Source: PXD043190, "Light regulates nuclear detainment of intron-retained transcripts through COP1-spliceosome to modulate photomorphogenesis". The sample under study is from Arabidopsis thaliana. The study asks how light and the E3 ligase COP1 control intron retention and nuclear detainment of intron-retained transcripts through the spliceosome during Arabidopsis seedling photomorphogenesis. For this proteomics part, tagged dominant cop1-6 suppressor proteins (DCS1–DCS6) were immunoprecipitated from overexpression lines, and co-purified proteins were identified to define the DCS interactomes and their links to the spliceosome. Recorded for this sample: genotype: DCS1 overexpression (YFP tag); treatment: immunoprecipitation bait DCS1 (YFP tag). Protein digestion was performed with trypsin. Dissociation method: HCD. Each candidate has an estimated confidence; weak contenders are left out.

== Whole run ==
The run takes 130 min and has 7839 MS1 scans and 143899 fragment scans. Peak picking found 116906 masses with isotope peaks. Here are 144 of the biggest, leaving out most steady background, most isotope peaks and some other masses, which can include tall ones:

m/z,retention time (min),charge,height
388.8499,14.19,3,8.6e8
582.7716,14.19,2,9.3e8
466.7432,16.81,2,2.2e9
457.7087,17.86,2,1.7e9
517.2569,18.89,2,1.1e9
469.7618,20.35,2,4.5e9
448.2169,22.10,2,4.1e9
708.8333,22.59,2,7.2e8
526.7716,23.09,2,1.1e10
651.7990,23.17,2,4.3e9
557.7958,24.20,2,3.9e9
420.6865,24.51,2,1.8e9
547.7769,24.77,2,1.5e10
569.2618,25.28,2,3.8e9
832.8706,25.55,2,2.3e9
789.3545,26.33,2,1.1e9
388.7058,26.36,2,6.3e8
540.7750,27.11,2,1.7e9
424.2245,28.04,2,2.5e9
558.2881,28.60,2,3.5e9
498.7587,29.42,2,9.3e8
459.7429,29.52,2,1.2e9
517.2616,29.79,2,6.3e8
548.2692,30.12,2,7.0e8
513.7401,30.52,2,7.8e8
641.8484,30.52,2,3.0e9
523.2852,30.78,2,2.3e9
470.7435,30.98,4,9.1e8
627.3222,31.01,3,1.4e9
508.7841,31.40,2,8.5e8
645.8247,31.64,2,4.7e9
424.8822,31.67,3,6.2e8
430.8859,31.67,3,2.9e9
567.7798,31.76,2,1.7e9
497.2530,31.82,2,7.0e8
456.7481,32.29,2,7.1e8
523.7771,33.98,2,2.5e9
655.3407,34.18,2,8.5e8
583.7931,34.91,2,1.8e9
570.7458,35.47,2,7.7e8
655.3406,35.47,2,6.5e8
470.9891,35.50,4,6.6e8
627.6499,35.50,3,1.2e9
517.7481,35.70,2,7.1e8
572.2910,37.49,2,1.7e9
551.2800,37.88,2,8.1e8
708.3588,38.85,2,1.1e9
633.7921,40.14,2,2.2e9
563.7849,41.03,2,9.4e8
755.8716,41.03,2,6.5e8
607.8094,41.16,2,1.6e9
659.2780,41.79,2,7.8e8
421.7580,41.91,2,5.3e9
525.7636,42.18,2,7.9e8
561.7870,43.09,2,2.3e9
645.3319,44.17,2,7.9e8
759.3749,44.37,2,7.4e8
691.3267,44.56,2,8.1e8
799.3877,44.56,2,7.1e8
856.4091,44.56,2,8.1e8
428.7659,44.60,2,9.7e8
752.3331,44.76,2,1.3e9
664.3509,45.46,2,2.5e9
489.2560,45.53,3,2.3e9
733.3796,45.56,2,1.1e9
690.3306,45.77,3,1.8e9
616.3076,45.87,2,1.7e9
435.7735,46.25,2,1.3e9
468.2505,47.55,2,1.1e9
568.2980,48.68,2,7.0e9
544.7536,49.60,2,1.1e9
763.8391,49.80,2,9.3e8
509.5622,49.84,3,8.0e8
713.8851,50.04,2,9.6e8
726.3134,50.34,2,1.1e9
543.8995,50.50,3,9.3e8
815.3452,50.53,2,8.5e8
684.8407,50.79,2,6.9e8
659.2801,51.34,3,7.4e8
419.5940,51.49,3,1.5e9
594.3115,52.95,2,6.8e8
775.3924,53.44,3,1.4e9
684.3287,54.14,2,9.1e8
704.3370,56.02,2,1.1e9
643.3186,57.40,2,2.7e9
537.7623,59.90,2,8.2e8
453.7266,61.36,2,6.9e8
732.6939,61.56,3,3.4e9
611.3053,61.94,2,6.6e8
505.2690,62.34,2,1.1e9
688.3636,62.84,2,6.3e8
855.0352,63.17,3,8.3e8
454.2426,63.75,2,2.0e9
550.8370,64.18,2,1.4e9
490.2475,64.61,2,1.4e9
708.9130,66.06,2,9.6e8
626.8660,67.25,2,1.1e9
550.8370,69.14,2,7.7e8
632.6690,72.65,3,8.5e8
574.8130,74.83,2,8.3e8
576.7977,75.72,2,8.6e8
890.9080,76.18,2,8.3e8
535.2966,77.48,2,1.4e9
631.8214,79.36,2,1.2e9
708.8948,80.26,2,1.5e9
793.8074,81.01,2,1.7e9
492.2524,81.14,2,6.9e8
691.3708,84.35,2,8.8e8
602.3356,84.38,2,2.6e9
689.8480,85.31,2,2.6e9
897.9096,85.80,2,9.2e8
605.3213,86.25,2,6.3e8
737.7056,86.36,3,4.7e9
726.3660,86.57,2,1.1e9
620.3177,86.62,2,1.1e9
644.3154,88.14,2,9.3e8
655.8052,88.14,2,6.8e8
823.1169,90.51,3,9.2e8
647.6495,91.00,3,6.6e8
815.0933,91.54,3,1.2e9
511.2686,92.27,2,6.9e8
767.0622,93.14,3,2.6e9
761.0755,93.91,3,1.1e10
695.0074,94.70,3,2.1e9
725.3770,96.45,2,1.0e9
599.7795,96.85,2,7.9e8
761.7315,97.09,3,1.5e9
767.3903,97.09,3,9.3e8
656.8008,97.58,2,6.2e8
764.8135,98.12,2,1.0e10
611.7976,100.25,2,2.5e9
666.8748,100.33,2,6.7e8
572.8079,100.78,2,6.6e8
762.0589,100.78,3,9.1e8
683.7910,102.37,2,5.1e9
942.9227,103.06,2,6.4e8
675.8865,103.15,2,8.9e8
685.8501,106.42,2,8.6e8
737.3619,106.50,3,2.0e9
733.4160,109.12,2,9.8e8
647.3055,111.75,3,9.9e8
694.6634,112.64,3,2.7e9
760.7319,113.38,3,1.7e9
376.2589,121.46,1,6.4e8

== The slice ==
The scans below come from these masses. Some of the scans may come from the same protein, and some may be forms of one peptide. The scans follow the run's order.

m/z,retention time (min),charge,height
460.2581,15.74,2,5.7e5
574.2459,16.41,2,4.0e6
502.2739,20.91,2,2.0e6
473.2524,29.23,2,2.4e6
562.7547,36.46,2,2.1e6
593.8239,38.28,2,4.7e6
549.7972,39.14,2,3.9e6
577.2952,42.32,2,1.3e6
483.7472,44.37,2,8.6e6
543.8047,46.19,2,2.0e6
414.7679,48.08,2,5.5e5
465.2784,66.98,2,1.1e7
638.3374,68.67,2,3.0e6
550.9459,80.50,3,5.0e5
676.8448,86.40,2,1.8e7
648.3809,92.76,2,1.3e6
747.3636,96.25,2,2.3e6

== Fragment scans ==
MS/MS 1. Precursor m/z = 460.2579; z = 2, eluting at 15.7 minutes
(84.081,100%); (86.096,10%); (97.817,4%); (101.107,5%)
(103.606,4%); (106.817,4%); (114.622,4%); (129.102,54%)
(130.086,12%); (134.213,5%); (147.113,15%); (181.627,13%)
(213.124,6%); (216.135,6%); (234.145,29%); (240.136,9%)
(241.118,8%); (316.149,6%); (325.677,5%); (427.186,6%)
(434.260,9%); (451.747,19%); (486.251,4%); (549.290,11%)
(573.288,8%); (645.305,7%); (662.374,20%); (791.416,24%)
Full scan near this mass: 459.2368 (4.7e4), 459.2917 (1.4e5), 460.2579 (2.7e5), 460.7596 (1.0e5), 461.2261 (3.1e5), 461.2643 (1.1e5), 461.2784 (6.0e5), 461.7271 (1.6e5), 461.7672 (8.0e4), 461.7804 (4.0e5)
Sequences that fit: {"KEIDSISK": "confident"}
Fragment ions:
147.11 → y1
234.15 → y2
434.26 → y4
549.29 → y5
662.37 → y6
791.42 → y7
486.25 → b4
573.29 → b5
129.10 → y1-H2O
130.09 → y1-NH3
216.14 → y2-H2O
240.14 → b2-H2O
241.12 → b2-NH3
101.11 → a1
451.75 → precursor-NH3 2+
316.15 → int. IDS
84.08 → Imm-K-NH3
86.10 → Imm-L/I

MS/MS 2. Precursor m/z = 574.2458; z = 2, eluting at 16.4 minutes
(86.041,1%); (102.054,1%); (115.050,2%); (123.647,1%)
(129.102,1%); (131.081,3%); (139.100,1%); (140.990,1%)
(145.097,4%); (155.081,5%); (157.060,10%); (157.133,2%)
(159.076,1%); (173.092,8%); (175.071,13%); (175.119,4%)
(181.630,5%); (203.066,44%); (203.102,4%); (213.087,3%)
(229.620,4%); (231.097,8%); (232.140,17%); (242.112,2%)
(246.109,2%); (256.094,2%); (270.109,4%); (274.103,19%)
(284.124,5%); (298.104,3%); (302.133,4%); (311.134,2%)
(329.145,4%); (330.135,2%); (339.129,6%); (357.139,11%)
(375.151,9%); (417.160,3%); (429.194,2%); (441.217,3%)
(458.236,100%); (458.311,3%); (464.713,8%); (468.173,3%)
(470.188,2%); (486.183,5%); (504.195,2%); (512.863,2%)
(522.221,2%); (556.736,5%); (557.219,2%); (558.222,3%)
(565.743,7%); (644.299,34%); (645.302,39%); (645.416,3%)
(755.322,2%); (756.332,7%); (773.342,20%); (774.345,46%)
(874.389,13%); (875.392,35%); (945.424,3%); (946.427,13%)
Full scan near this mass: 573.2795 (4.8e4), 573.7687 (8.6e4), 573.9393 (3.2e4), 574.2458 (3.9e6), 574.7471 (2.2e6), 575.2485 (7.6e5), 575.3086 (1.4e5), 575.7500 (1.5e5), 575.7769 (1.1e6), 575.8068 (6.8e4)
Sequences that fit: {"SDATEADPEGR": "confident"}
Fragment ions:
175.12 → y1
232.14 → y2
458.24 → y4
644.30 → y6
773.34 → y7
874.39 → y8
945.42 → y9
203.07 → b2
274.10 → b3
375.15 → b4
504.20 → b5
522.22 → y10-NH3 2+
256.09 → b3-H2O
357.14 → b4-H2O
486.18 → b5-H2O
557.22 → b6-H2O
175.07 → a2
246.11 → a3
145.10 → int. AT-CO
155.08 → int. AT-H2O
173.09 → int. AT
203.10 → int. TE-CO
213.09 → int. DP
231.10 → int. TE
284.12 → int. ADP
302.13 → int. ATE
417.16 → int. DATE
102.05 → Imm-E

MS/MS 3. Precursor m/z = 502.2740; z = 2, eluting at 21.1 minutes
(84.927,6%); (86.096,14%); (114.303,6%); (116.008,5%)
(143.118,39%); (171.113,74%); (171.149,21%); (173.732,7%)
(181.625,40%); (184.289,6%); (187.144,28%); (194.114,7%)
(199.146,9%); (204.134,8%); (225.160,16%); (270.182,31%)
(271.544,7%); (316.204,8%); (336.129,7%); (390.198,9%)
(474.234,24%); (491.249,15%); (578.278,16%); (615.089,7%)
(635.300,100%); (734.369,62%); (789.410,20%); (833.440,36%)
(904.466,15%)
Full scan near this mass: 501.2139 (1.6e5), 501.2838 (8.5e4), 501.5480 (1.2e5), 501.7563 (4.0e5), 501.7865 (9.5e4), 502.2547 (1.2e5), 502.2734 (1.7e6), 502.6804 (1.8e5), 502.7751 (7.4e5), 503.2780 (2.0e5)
Sequences that fit: {"VAVVGSTGEGK": "confident"}
Fragment ions:
204.13 → y2
390.20 → y4
491.25 → y5
578.28 → y6
635.30 → y7
734.37 → y8
833.44 → y9
904.47 → y10
171.11 → b2
270.18 → b3
143.12 → a2
171.15 → int. VV-CO
199.15 → int. VV

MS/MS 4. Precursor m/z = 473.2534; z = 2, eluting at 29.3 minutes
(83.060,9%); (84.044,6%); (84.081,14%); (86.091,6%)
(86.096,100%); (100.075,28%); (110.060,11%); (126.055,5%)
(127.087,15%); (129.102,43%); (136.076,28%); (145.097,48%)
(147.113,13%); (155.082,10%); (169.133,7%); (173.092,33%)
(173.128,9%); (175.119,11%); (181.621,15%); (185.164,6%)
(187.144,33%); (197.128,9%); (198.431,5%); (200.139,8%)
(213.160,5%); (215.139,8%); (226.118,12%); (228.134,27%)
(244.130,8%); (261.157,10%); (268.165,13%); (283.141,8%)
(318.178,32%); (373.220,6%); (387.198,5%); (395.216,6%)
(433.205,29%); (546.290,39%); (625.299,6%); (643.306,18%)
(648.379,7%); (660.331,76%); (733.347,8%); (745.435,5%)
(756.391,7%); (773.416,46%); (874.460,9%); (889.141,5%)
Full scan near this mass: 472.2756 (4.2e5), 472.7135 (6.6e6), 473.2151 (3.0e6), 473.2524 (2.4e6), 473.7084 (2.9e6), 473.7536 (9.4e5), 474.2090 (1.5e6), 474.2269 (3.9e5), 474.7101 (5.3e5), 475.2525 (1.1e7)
Sequences that fit: {"ATLNLDGNK": "confident"}
Fragment ions:
147.11 → y1
261.16 → y2
318.18 → y3
433.21 → y4
546.29 → y5
660.33 → y6
773.42 → y7
874.46 → y8
173.09 → b2
129.10 → y1-H2O
244.13 → y2-NH3
643.31 → y6-NH3
756.39 → y7-NH3
155.08 → b2-H2O
268.17 → b3-H2O
145.10 → a2
187.14 → int. TL-CO
197.13 → int. TL-H2O
200.14 → int. LN-CO
215.14 → int. TL
228.13 → int. LN
84.08 → Imm-K-NH3
86.10 → Imm-L/I

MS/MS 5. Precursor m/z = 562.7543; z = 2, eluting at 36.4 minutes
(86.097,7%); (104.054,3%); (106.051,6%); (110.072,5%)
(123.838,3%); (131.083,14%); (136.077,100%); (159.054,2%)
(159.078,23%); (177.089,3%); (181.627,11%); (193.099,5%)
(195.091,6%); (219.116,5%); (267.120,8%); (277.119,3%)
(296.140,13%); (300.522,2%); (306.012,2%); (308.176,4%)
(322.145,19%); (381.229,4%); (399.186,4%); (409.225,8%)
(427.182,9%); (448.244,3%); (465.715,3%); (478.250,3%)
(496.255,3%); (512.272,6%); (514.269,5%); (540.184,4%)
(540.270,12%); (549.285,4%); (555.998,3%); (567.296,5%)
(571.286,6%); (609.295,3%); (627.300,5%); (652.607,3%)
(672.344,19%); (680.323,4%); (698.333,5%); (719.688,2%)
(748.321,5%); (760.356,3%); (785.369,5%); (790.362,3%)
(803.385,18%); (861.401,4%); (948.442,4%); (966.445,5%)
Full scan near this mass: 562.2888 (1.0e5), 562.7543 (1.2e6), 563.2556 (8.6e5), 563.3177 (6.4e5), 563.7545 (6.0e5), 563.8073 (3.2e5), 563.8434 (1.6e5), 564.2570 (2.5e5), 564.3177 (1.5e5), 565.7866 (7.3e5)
Sequences that fit: {"TGYMTGHISAS": "confident"}
Fragment ions:
106.05 → y1
177.09 → y2
514.27 → y5
571.29 → y6
672.34 → y7
803.39 → y8
966.45 → y9
159.08 → b2
322.15 → b3
748.32 → b7
861.40 → b8
948.44 → b9
496.26 → y5-H2O
785.37 → y8-H2O
465.72 → b9-H2O 2+
131.08 → a2
195.09 → int. GH
296.14 → int. TGH
308.18 → int. GHI
409.23 → int. TGHI
427.18 → int. MTGH
86.10 → Imm-L/I
104.05 → Imm-M
110.07 → Imm-H
136.08 → Imm-Y

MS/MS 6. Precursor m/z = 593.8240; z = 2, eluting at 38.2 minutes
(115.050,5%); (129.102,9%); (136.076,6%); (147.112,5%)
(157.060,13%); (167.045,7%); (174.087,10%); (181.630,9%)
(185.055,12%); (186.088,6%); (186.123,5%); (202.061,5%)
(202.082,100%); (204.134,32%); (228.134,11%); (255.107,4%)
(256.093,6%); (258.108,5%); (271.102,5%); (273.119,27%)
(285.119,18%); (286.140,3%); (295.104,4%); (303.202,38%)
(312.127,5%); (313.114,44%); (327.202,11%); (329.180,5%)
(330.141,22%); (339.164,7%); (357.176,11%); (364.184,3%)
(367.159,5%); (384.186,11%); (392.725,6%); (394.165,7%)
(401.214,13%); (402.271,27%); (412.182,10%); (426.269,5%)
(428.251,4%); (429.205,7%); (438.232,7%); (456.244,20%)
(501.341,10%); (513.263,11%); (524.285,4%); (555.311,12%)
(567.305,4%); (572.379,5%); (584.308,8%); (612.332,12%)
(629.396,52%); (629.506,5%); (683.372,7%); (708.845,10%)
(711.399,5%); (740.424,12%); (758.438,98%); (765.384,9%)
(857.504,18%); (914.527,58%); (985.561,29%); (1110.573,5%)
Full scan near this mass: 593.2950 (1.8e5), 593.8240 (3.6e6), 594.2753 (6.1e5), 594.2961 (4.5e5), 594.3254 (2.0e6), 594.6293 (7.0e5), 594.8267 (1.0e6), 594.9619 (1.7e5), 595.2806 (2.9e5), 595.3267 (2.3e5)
Sequences that fit: {"SNAGVEGAVVVGK": "confident"}
Fragment ions:
147.11 → y1
204.13 → y2
303.20 → y3
402.27 → y4
501.34 → y5
572.38 → y6
629.40 → y7
758.44 → y8
857.50 → y9
914.53 → y10
985.56 → y11
202.08 → b2
273.12 → b3
330.14 → b4
429.21 → b5
129.10 → y1-H2O
186.12 → y2-H2O
740.42 → y8-H2O
185.06 → b2-NH3
255.11 → b3-H2O
256.09 → b3-NH3
312.13 → b4-H2O
313.11 → b4-NH3
412.18 → b5-NH3
174.09 → a2
401.21 → a5
186.09 → int. NA
228.13 → int. AGV
258.11 → int. EGA
286.14 → int. GVE
327.20 → int. GAVV
357.18 → int. AGVE

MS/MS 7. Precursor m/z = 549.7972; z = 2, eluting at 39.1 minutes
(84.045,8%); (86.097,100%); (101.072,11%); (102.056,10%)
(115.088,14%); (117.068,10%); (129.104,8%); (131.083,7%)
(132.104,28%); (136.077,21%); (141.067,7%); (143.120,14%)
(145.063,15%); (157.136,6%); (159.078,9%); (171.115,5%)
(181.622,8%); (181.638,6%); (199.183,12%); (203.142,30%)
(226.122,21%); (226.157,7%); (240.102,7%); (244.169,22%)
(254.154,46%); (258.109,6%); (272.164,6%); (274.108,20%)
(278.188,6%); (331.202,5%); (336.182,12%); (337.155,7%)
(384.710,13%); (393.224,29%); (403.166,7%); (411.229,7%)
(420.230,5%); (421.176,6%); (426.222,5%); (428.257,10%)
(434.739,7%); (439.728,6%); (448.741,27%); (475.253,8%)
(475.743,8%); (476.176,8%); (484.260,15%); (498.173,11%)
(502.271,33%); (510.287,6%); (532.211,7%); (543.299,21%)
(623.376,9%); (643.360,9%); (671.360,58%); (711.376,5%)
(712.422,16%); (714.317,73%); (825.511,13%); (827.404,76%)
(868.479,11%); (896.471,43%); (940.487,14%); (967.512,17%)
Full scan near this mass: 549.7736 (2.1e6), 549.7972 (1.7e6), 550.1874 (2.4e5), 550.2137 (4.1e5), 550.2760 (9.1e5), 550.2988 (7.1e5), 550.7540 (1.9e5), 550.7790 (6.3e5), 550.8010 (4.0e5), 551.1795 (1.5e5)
Sequences that fit: {"SGELRQPQAL": "confident"}
Fragment ions:
132.10 → y1
203.14 → y2
331.20 → y3
428.26 → y4
712.42 → y6
825.51 → y7
145.06 → b2
274.11 → b3
543.30 → b5
671.36 → b6
336.18 → b6 2+
384.71 → b7 2+
896.47 → b8
448.74 → b8 2+
967.51 → b9
484.26 → b9 2+
411.23 → y4-NH3
475.25 → b9-H2O 2+
475.74 → b9-NH3 2+
117.07 → a2
643.36 → a6
868.48 → a8
226.12 → int. QP
510.29 → int. RQPQ
84.05 → Imm-E-H2O
86.10 → Imm-L/I
101.07 → Imm-Q
102.06 → Imm-E

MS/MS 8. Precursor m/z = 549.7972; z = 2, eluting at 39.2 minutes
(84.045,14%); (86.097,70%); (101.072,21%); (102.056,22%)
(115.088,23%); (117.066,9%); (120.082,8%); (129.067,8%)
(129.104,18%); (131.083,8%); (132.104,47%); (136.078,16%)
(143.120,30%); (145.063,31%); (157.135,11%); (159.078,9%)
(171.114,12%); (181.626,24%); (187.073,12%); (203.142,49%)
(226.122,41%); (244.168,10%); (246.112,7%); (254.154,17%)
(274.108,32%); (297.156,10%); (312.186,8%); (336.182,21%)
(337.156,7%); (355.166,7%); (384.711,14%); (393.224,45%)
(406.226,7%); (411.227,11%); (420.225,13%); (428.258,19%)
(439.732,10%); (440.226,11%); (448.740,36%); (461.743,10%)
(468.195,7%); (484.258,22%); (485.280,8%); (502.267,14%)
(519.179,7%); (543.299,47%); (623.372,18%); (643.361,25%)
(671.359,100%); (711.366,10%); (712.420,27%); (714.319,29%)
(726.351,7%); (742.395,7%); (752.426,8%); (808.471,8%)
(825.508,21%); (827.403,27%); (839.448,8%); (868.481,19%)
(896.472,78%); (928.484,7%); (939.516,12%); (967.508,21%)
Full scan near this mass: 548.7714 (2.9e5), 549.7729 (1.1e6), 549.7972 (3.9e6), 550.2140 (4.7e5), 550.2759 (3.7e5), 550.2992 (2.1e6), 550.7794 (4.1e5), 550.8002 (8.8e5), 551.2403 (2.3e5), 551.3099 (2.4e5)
Same precursor as scan 7 and at about the same time. Shared peaks include that scan's b8 2+, b9, b9 2+, y1, y2, y4, y6 and y7.
Sequences that fit: {"SGELRQPQAL": "confident"}
Fragment ions:
132.10 → y1
203.14 → y2
428.26 → y4
712.42 → y6
825.51 → y7
145.06 → b2
274.11 → b3
543.30 → b5
671.36 → b6
336.18 → b6 2+
384.71 → b7 2+
896.47 → b8
448.74 → b8 2+
967.51 → b9
484.26 → b9 2+
411.23 → y4-NH3
808.47 → y7-NH3
439.73 → b8-H2O 2+
440.23 → b8-NH3 2+
117.07 → a2
246.11 → a3
643.36 → a6
868.48 → a8
939.52 → a9
159.08 → int. GE-CO
187.07 → int. GE
226.12 → int. QP
84.05 → Imm-E-H2O
86.10 → Imm-L/I
101.07 → Imm-Q
102.06 → Imm-E

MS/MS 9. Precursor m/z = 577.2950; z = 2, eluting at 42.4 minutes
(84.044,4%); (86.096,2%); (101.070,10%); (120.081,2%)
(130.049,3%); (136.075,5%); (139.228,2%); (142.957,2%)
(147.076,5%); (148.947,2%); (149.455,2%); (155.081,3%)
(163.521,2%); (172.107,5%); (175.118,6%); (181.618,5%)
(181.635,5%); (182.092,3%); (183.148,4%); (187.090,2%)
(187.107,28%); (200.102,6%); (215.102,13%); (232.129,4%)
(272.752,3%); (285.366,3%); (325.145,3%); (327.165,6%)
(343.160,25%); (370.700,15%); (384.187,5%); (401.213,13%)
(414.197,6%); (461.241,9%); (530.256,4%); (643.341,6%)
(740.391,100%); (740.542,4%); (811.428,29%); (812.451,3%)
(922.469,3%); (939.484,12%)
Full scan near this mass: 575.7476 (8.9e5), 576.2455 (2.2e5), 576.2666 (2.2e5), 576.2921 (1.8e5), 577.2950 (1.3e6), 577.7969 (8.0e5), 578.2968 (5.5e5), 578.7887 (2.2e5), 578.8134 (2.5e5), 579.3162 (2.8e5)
Sequences that fit: {"DVQAPIEPER": "confident"}
Fragment ions:
175.12 → y1
401.21 → y3
530.26 → y4
643.34 → y5
740.39 → y6
370.70 → y6 2+
811.43 → y7
939.48 → y8
215.10 → b2
343.16 → b3
414.20 → b4
384.19 → y3-NH3
922.47 → y8-NH3
461.24 → y8-H2O 2+
325.15 → b3-H2O
187.11 → a2
172.11 → int. QA-CO
200.10 → int. QA
84.04 → Imm-E-H2O
86.10 → Imm-L/I
101.07 → Imm-Q

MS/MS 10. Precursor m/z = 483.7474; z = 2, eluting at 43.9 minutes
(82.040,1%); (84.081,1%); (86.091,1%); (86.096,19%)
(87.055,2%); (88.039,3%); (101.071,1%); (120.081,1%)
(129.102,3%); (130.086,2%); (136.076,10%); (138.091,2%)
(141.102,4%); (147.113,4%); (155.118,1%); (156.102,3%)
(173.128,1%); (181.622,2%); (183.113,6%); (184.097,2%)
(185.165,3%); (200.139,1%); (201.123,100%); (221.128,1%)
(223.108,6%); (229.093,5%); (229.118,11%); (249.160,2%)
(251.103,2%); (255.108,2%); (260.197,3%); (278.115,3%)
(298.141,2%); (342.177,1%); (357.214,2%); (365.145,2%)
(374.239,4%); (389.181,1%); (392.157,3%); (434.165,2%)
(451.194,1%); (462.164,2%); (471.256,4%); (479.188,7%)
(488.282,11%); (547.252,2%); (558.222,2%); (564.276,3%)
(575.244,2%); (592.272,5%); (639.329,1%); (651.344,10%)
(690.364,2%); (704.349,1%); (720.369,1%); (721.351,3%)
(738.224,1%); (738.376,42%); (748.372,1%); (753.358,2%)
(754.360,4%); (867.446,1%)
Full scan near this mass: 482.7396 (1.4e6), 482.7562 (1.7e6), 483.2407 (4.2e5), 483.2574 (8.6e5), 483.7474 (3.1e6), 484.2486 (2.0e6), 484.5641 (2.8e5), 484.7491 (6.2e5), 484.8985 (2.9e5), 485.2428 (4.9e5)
Sequences that fit: {"DLSYNNLK": "confident"}
Fragment ions:
147.11 → y1
260.20 → y2
374.24 → y3
488.28 → y4
651.34 → y5
738.38 → y6
229.12 → b2
129.10 → y1-H2O
130.09 → y1-NH3
357.21 → y3-NH3
471.26 → y4-NH3
720.37 → y6-H2O
721.35 → y6-NH3
298.14 → b3-H2O
575.24 → b5-H2O
88.04 → a1
201.12 → a2
223.11 → int. SY-CO
229.09 → int. NN
251.10 → int. SY
278.12 → int. YN
342.18 → int. NNL
365.15 → int. SYN
392.16 → int. YNN
479.19 → int. SYNN
84.08 → Imm-K-NH3
86.10 → Imm-L/I
87.06 → Imm-N
136.08 → Imm-Y

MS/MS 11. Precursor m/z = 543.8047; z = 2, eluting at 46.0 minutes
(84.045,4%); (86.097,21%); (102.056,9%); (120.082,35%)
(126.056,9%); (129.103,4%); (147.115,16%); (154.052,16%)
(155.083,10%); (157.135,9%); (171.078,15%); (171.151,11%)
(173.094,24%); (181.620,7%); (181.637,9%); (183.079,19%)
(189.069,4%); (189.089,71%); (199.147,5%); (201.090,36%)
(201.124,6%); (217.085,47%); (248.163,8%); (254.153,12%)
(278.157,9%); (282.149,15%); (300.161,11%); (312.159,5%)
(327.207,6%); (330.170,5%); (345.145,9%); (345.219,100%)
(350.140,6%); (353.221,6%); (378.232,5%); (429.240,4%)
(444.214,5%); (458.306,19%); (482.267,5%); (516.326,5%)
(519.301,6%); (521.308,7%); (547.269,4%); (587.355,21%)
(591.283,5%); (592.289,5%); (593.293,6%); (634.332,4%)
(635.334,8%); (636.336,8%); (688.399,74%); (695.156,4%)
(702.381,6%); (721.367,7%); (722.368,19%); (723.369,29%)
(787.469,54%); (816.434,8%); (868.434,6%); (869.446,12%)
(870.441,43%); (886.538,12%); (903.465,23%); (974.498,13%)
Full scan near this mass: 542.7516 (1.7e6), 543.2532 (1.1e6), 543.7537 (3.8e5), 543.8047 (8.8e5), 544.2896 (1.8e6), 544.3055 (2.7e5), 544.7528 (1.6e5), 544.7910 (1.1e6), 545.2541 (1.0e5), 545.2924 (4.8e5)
Sequences that fit: {"EAVVTEIPTK": "confident"}
Fragment ions:
147.12 → y1
248.16 → y2
345.22 → y3
458.31 → y4
688.40 → y6
787.47 → y7
886.54 → y8
201.09 → b2
300.16 → b3
129.10 → y1-H2O
327.21 → y3-H2O
183.08 → b2-H2O
282.15 → b3-H2O
482.27 → b5-H2O
102.06 → a1
173.09 → a2
171.15 → int. VV-CO
199.15 → int. VV
312.16 → int. VTE-H2O
330.17 → int. VTE
429.24 → int. VVTE
84.05 → Imm-E-H2O
86.10 → Imm-L/I

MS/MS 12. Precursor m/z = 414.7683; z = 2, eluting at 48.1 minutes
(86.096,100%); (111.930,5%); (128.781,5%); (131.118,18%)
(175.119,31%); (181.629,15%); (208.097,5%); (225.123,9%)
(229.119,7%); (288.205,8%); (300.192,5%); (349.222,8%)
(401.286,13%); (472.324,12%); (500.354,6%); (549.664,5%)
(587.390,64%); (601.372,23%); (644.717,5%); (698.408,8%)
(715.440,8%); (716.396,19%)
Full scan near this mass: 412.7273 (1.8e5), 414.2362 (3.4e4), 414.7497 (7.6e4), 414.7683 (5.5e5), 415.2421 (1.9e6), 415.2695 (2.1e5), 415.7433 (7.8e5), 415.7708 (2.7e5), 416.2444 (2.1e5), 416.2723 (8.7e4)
Sequences that fit: {"LQSVLLR": "confident"}
Fragment ions:
175.12 → y1
288.21 → y2
401.29 → y3
500.35 → y4
587.39 → y5
715.44 → y6
698.41 → y6-NH3
349.22 → y6-H2O 2+
225.12 → b2-NH3
300.19 → int. SVL
86.10 → Imm-L/I

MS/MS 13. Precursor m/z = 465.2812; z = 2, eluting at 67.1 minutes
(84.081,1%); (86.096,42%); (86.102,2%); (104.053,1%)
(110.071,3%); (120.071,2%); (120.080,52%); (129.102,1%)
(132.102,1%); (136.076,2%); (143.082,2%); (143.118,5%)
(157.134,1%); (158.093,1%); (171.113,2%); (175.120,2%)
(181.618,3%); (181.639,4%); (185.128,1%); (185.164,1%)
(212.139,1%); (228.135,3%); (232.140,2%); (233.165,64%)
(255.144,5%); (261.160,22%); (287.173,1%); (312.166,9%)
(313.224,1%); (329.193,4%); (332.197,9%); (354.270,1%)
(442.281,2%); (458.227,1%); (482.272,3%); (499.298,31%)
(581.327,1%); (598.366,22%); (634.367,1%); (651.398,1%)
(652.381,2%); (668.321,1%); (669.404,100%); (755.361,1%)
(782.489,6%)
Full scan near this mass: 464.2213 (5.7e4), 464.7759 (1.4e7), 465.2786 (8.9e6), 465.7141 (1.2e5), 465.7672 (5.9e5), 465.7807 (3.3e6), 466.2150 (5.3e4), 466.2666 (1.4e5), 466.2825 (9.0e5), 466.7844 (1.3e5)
Sequences that fit: {"FIAVGLGPR": "confident"}
Fragment ions:
175.12 → y1
329.19 → y3
442.28 → y4
499.30 → y5
598.37 → y6
669.40 → y7
782.49 → y8
261.16 → b2
332.20 → b3
158.09 → y1-NH3
255.14 → y2-NH3
312.17 → y3-NH3
482.27 → y5-NH3
652.38 → y7-NH3
233.17 → a2
143.12 → int. AV-CO
157.13 → int. IA-CO
171.11 → int. AV
185.13 → int. IA
228.14 → int. AVG
86.10 → Imm-L/I
120.08 → Imm-F

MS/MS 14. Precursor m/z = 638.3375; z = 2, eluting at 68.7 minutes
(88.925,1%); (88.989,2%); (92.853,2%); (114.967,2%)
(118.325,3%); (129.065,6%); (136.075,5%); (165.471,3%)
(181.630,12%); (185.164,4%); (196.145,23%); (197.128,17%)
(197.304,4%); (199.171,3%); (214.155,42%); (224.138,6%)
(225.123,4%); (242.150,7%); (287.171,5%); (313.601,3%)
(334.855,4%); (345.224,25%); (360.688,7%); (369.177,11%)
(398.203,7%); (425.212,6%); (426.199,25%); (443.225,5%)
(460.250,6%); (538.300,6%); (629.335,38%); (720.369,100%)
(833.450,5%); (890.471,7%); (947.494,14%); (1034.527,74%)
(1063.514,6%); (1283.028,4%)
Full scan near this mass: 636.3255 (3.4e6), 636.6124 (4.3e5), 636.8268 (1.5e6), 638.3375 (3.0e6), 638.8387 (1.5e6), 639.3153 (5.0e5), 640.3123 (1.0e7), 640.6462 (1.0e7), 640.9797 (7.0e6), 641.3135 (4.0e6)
Sequences that fit: {"QISGGIPYDIGR": "confident"}
Fragment ions:
345.22 → y3
460.25 → y4
720.37 → y6
360.69 → y6 2+
833.45 → y7
890.47 → y8
947.49 → y9
1034.53 → y10
242.15 → b2
443.23 → b5
224.14 → b2-H2O
225.12 → b2-NH3
369.18 → b4-NH3
425.21 → b5-H2O
426.20 → b5-NH3
538.30 → b6-H2O
214.16 → a2
629.34 → precursor-H2O 2+
136.08 → Imm-Y

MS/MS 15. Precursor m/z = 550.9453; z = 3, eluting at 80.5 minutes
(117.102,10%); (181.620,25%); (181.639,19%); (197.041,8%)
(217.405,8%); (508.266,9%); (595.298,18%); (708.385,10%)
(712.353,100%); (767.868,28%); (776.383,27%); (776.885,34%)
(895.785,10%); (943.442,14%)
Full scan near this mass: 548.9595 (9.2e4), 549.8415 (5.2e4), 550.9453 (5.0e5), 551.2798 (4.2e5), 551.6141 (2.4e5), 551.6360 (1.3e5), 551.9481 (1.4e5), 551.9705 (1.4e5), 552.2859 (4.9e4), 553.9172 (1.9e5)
Sequences that fit: {"VQTVRDDELSWFR": "fairly confident"}
Fragment ions:
508.27 → y3
595.30 → y4
708.39 → y5
712.35 → y11 2+
776.38 → y12 2+
943.44 → b8
767.87 → y12-NH3 2+
776.89 → y12 2+ iso1

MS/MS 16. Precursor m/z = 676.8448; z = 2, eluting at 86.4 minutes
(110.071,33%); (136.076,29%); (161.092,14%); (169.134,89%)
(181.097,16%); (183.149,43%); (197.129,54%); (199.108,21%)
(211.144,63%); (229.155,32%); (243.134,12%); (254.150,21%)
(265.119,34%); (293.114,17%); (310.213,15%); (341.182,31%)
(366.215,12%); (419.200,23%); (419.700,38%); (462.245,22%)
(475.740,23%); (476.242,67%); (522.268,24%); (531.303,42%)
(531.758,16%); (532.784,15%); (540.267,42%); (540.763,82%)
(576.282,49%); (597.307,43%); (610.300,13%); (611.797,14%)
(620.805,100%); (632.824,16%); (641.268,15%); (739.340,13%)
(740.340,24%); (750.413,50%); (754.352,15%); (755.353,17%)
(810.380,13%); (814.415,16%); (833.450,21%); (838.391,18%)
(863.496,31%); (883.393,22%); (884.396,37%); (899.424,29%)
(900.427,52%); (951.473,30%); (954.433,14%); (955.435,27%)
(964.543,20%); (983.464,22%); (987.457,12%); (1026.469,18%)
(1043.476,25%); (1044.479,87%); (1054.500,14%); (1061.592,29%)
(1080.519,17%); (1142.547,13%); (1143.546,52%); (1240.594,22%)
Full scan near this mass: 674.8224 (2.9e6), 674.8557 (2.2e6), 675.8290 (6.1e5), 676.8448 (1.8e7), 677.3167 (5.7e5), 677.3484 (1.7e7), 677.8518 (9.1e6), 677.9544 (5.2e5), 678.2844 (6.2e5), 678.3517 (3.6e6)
Sequences that fit: {"IPVGSPFDHLEAA": "leaning"}
Fragment ions:
161.09 → y2
899.42 → y8
1043.48 → y10
1142.55 → y11
211.14 → b2
310.21 → b3
475.74 → b9 2+
522.27 → y5-H2O
183.15 → a2
110.07 → Imm-H

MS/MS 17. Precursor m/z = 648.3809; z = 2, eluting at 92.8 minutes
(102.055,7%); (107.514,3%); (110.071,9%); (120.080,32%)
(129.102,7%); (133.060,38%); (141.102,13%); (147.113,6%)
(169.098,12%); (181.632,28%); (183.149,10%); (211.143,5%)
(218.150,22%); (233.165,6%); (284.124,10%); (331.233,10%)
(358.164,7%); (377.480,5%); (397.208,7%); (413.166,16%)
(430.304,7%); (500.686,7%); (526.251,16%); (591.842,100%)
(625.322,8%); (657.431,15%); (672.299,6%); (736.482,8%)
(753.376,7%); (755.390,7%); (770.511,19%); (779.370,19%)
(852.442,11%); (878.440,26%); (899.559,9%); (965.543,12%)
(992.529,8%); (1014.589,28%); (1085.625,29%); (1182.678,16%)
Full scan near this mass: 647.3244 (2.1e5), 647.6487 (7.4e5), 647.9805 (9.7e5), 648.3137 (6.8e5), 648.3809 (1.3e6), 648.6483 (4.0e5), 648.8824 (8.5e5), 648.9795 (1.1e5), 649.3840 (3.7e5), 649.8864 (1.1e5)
Sequences that fit: {"IPADELVQVIAK": "confident"}
Fragment ions:
147.11 → y1
218.15 → y2
331.23 → y3
430.30 → y4
657.43 → y6
770.51 → y7
899.56 → y8
1014.59 → y9
1085.63 → y10
1182.68 → y11
591.84 → y11 2+
211.14 → b2
397.21 → b4
526.25 → b5
965.54 → b9
129.10 → y1-H2O
183.15 → a2
141.10 → int. PA-CO
169.10 → int. PA
284.12 → int. PAD
358.16 → int. DEL
413.17 → int. PADE
625.32 → int. PADELV
102.06 → Imm-E

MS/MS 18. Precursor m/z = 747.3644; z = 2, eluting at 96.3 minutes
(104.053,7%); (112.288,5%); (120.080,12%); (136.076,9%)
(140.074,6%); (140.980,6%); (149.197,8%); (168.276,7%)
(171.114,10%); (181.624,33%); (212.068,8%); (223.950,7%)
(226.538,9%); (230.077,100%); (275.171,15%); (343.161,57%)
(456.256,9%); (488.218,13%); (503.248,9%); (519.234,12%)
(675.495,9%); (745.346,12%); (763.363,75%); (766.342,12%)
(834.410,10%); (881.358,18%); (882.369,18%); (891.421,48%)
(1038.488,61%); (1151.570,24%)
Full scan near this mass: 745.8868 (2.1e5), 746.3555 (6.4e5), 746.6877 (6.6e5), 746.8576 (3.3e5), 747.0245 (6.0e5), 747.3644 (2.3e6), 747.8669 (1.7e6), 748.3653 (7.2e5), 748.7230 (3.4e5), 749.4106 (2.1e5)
Sequences that fit: {"DNILFGAPFDQEK": "confident"}
Fragment ions:
763.36 → y6
891.42 → y8
1038.49 → y9
1151.57 → y10
230.08 → b2
343.16 → b3
745.35 → y6-H2O
212.07 → b2-H2O
120.08 → Imm-F

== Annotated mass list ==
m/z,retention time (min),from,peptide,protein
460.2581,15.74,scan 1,KEIDSISK,TL29
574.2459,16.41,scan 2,SDATEADPEGR,TL29
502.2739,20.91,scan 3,VAVVGSTGEGK,ABCC1 (or a close relative)
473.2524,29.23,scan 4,ATLNLDGNK,Leucine-rich repeat-containing N-terminal plant-type domain-containing protein (A0A654F948)
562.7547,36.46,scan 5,TGYMTGHISAS,Leucine-rich repeat-containing N-terminal plant-type domain-containing protein (A0A654F948)
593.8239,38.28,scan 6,SNAGVEGAVVVGK,At2g33210
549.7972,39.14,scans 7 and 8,SGELRQPQAL,FDC2
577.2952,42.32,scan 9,DVQAPIEPER,NTF2
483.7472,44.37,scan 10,DLSYNNLK,Leucine-rich repeat-containing N-terminal plant-type domain-containing protein (A0A654F948)
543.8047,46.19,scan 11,EAVVTEIPTK,At2g33210
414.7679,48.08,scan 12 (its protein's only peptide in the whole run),LQSVLLR,T26I12.40 (rests on one peptide)
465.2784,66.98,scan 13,FIAVGLGPR,TL29
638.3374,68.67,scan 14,QISGGIPYDIGR,Leucine-rich repeat-containing N-terminal plant-type domain-containing protein (A0A654F948)
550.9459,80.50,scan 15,VQTVRDDELSWFR,ABCC1 (or a close relative)
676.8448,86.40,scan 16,IPVGSPFDHLEAA (uncertain),"Leucine-rich repeat-containing N-terminal plant-type domain-containing protein (A0A654F948), if the peptide is right"
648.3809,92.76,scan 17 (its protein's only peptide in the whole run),IPADELVQVIAK,CID3 (or a close relative) (rests on one peptide)
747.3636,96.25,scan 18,DNILFGAPFDQEK,ABCC1

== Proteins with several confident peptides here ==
- Scans 1, 2 and 13: 3 peptides of Thylakoid lumenal 29 kDa protein, chloroplastic (TL29, P82281). These scans cover residues 166-173, 233-243 and 259-267 of its 349 residues.
- Scans 3, 15 and 18: 3 peptides of ABC transporter C family member 1 (ABCC1, Q9C8G9). These scans cover residues 504-516, 645-655 and 696-708 of its 1622 residues. 2 of the peptides could also come from a close relative.
- Scans 4, 5, 10 and 14: 4 peptides of Leucine-rich repeat-containing N-terminal plant-type domain-containing protein (AN1_LOCUS13511, A0A654F948). These scans cover residues 87-97, 138-149, 250-258 and 300-307 of its 365 residues. Scan 16 may belong here too.
- Scans 6 and 11: 2 peptides of Chaperonin CPN60-like 1, mitochondrial (At2g33210, Q8L7B5). These scans cover residues 487-499 and 550-559 of its 585 residues.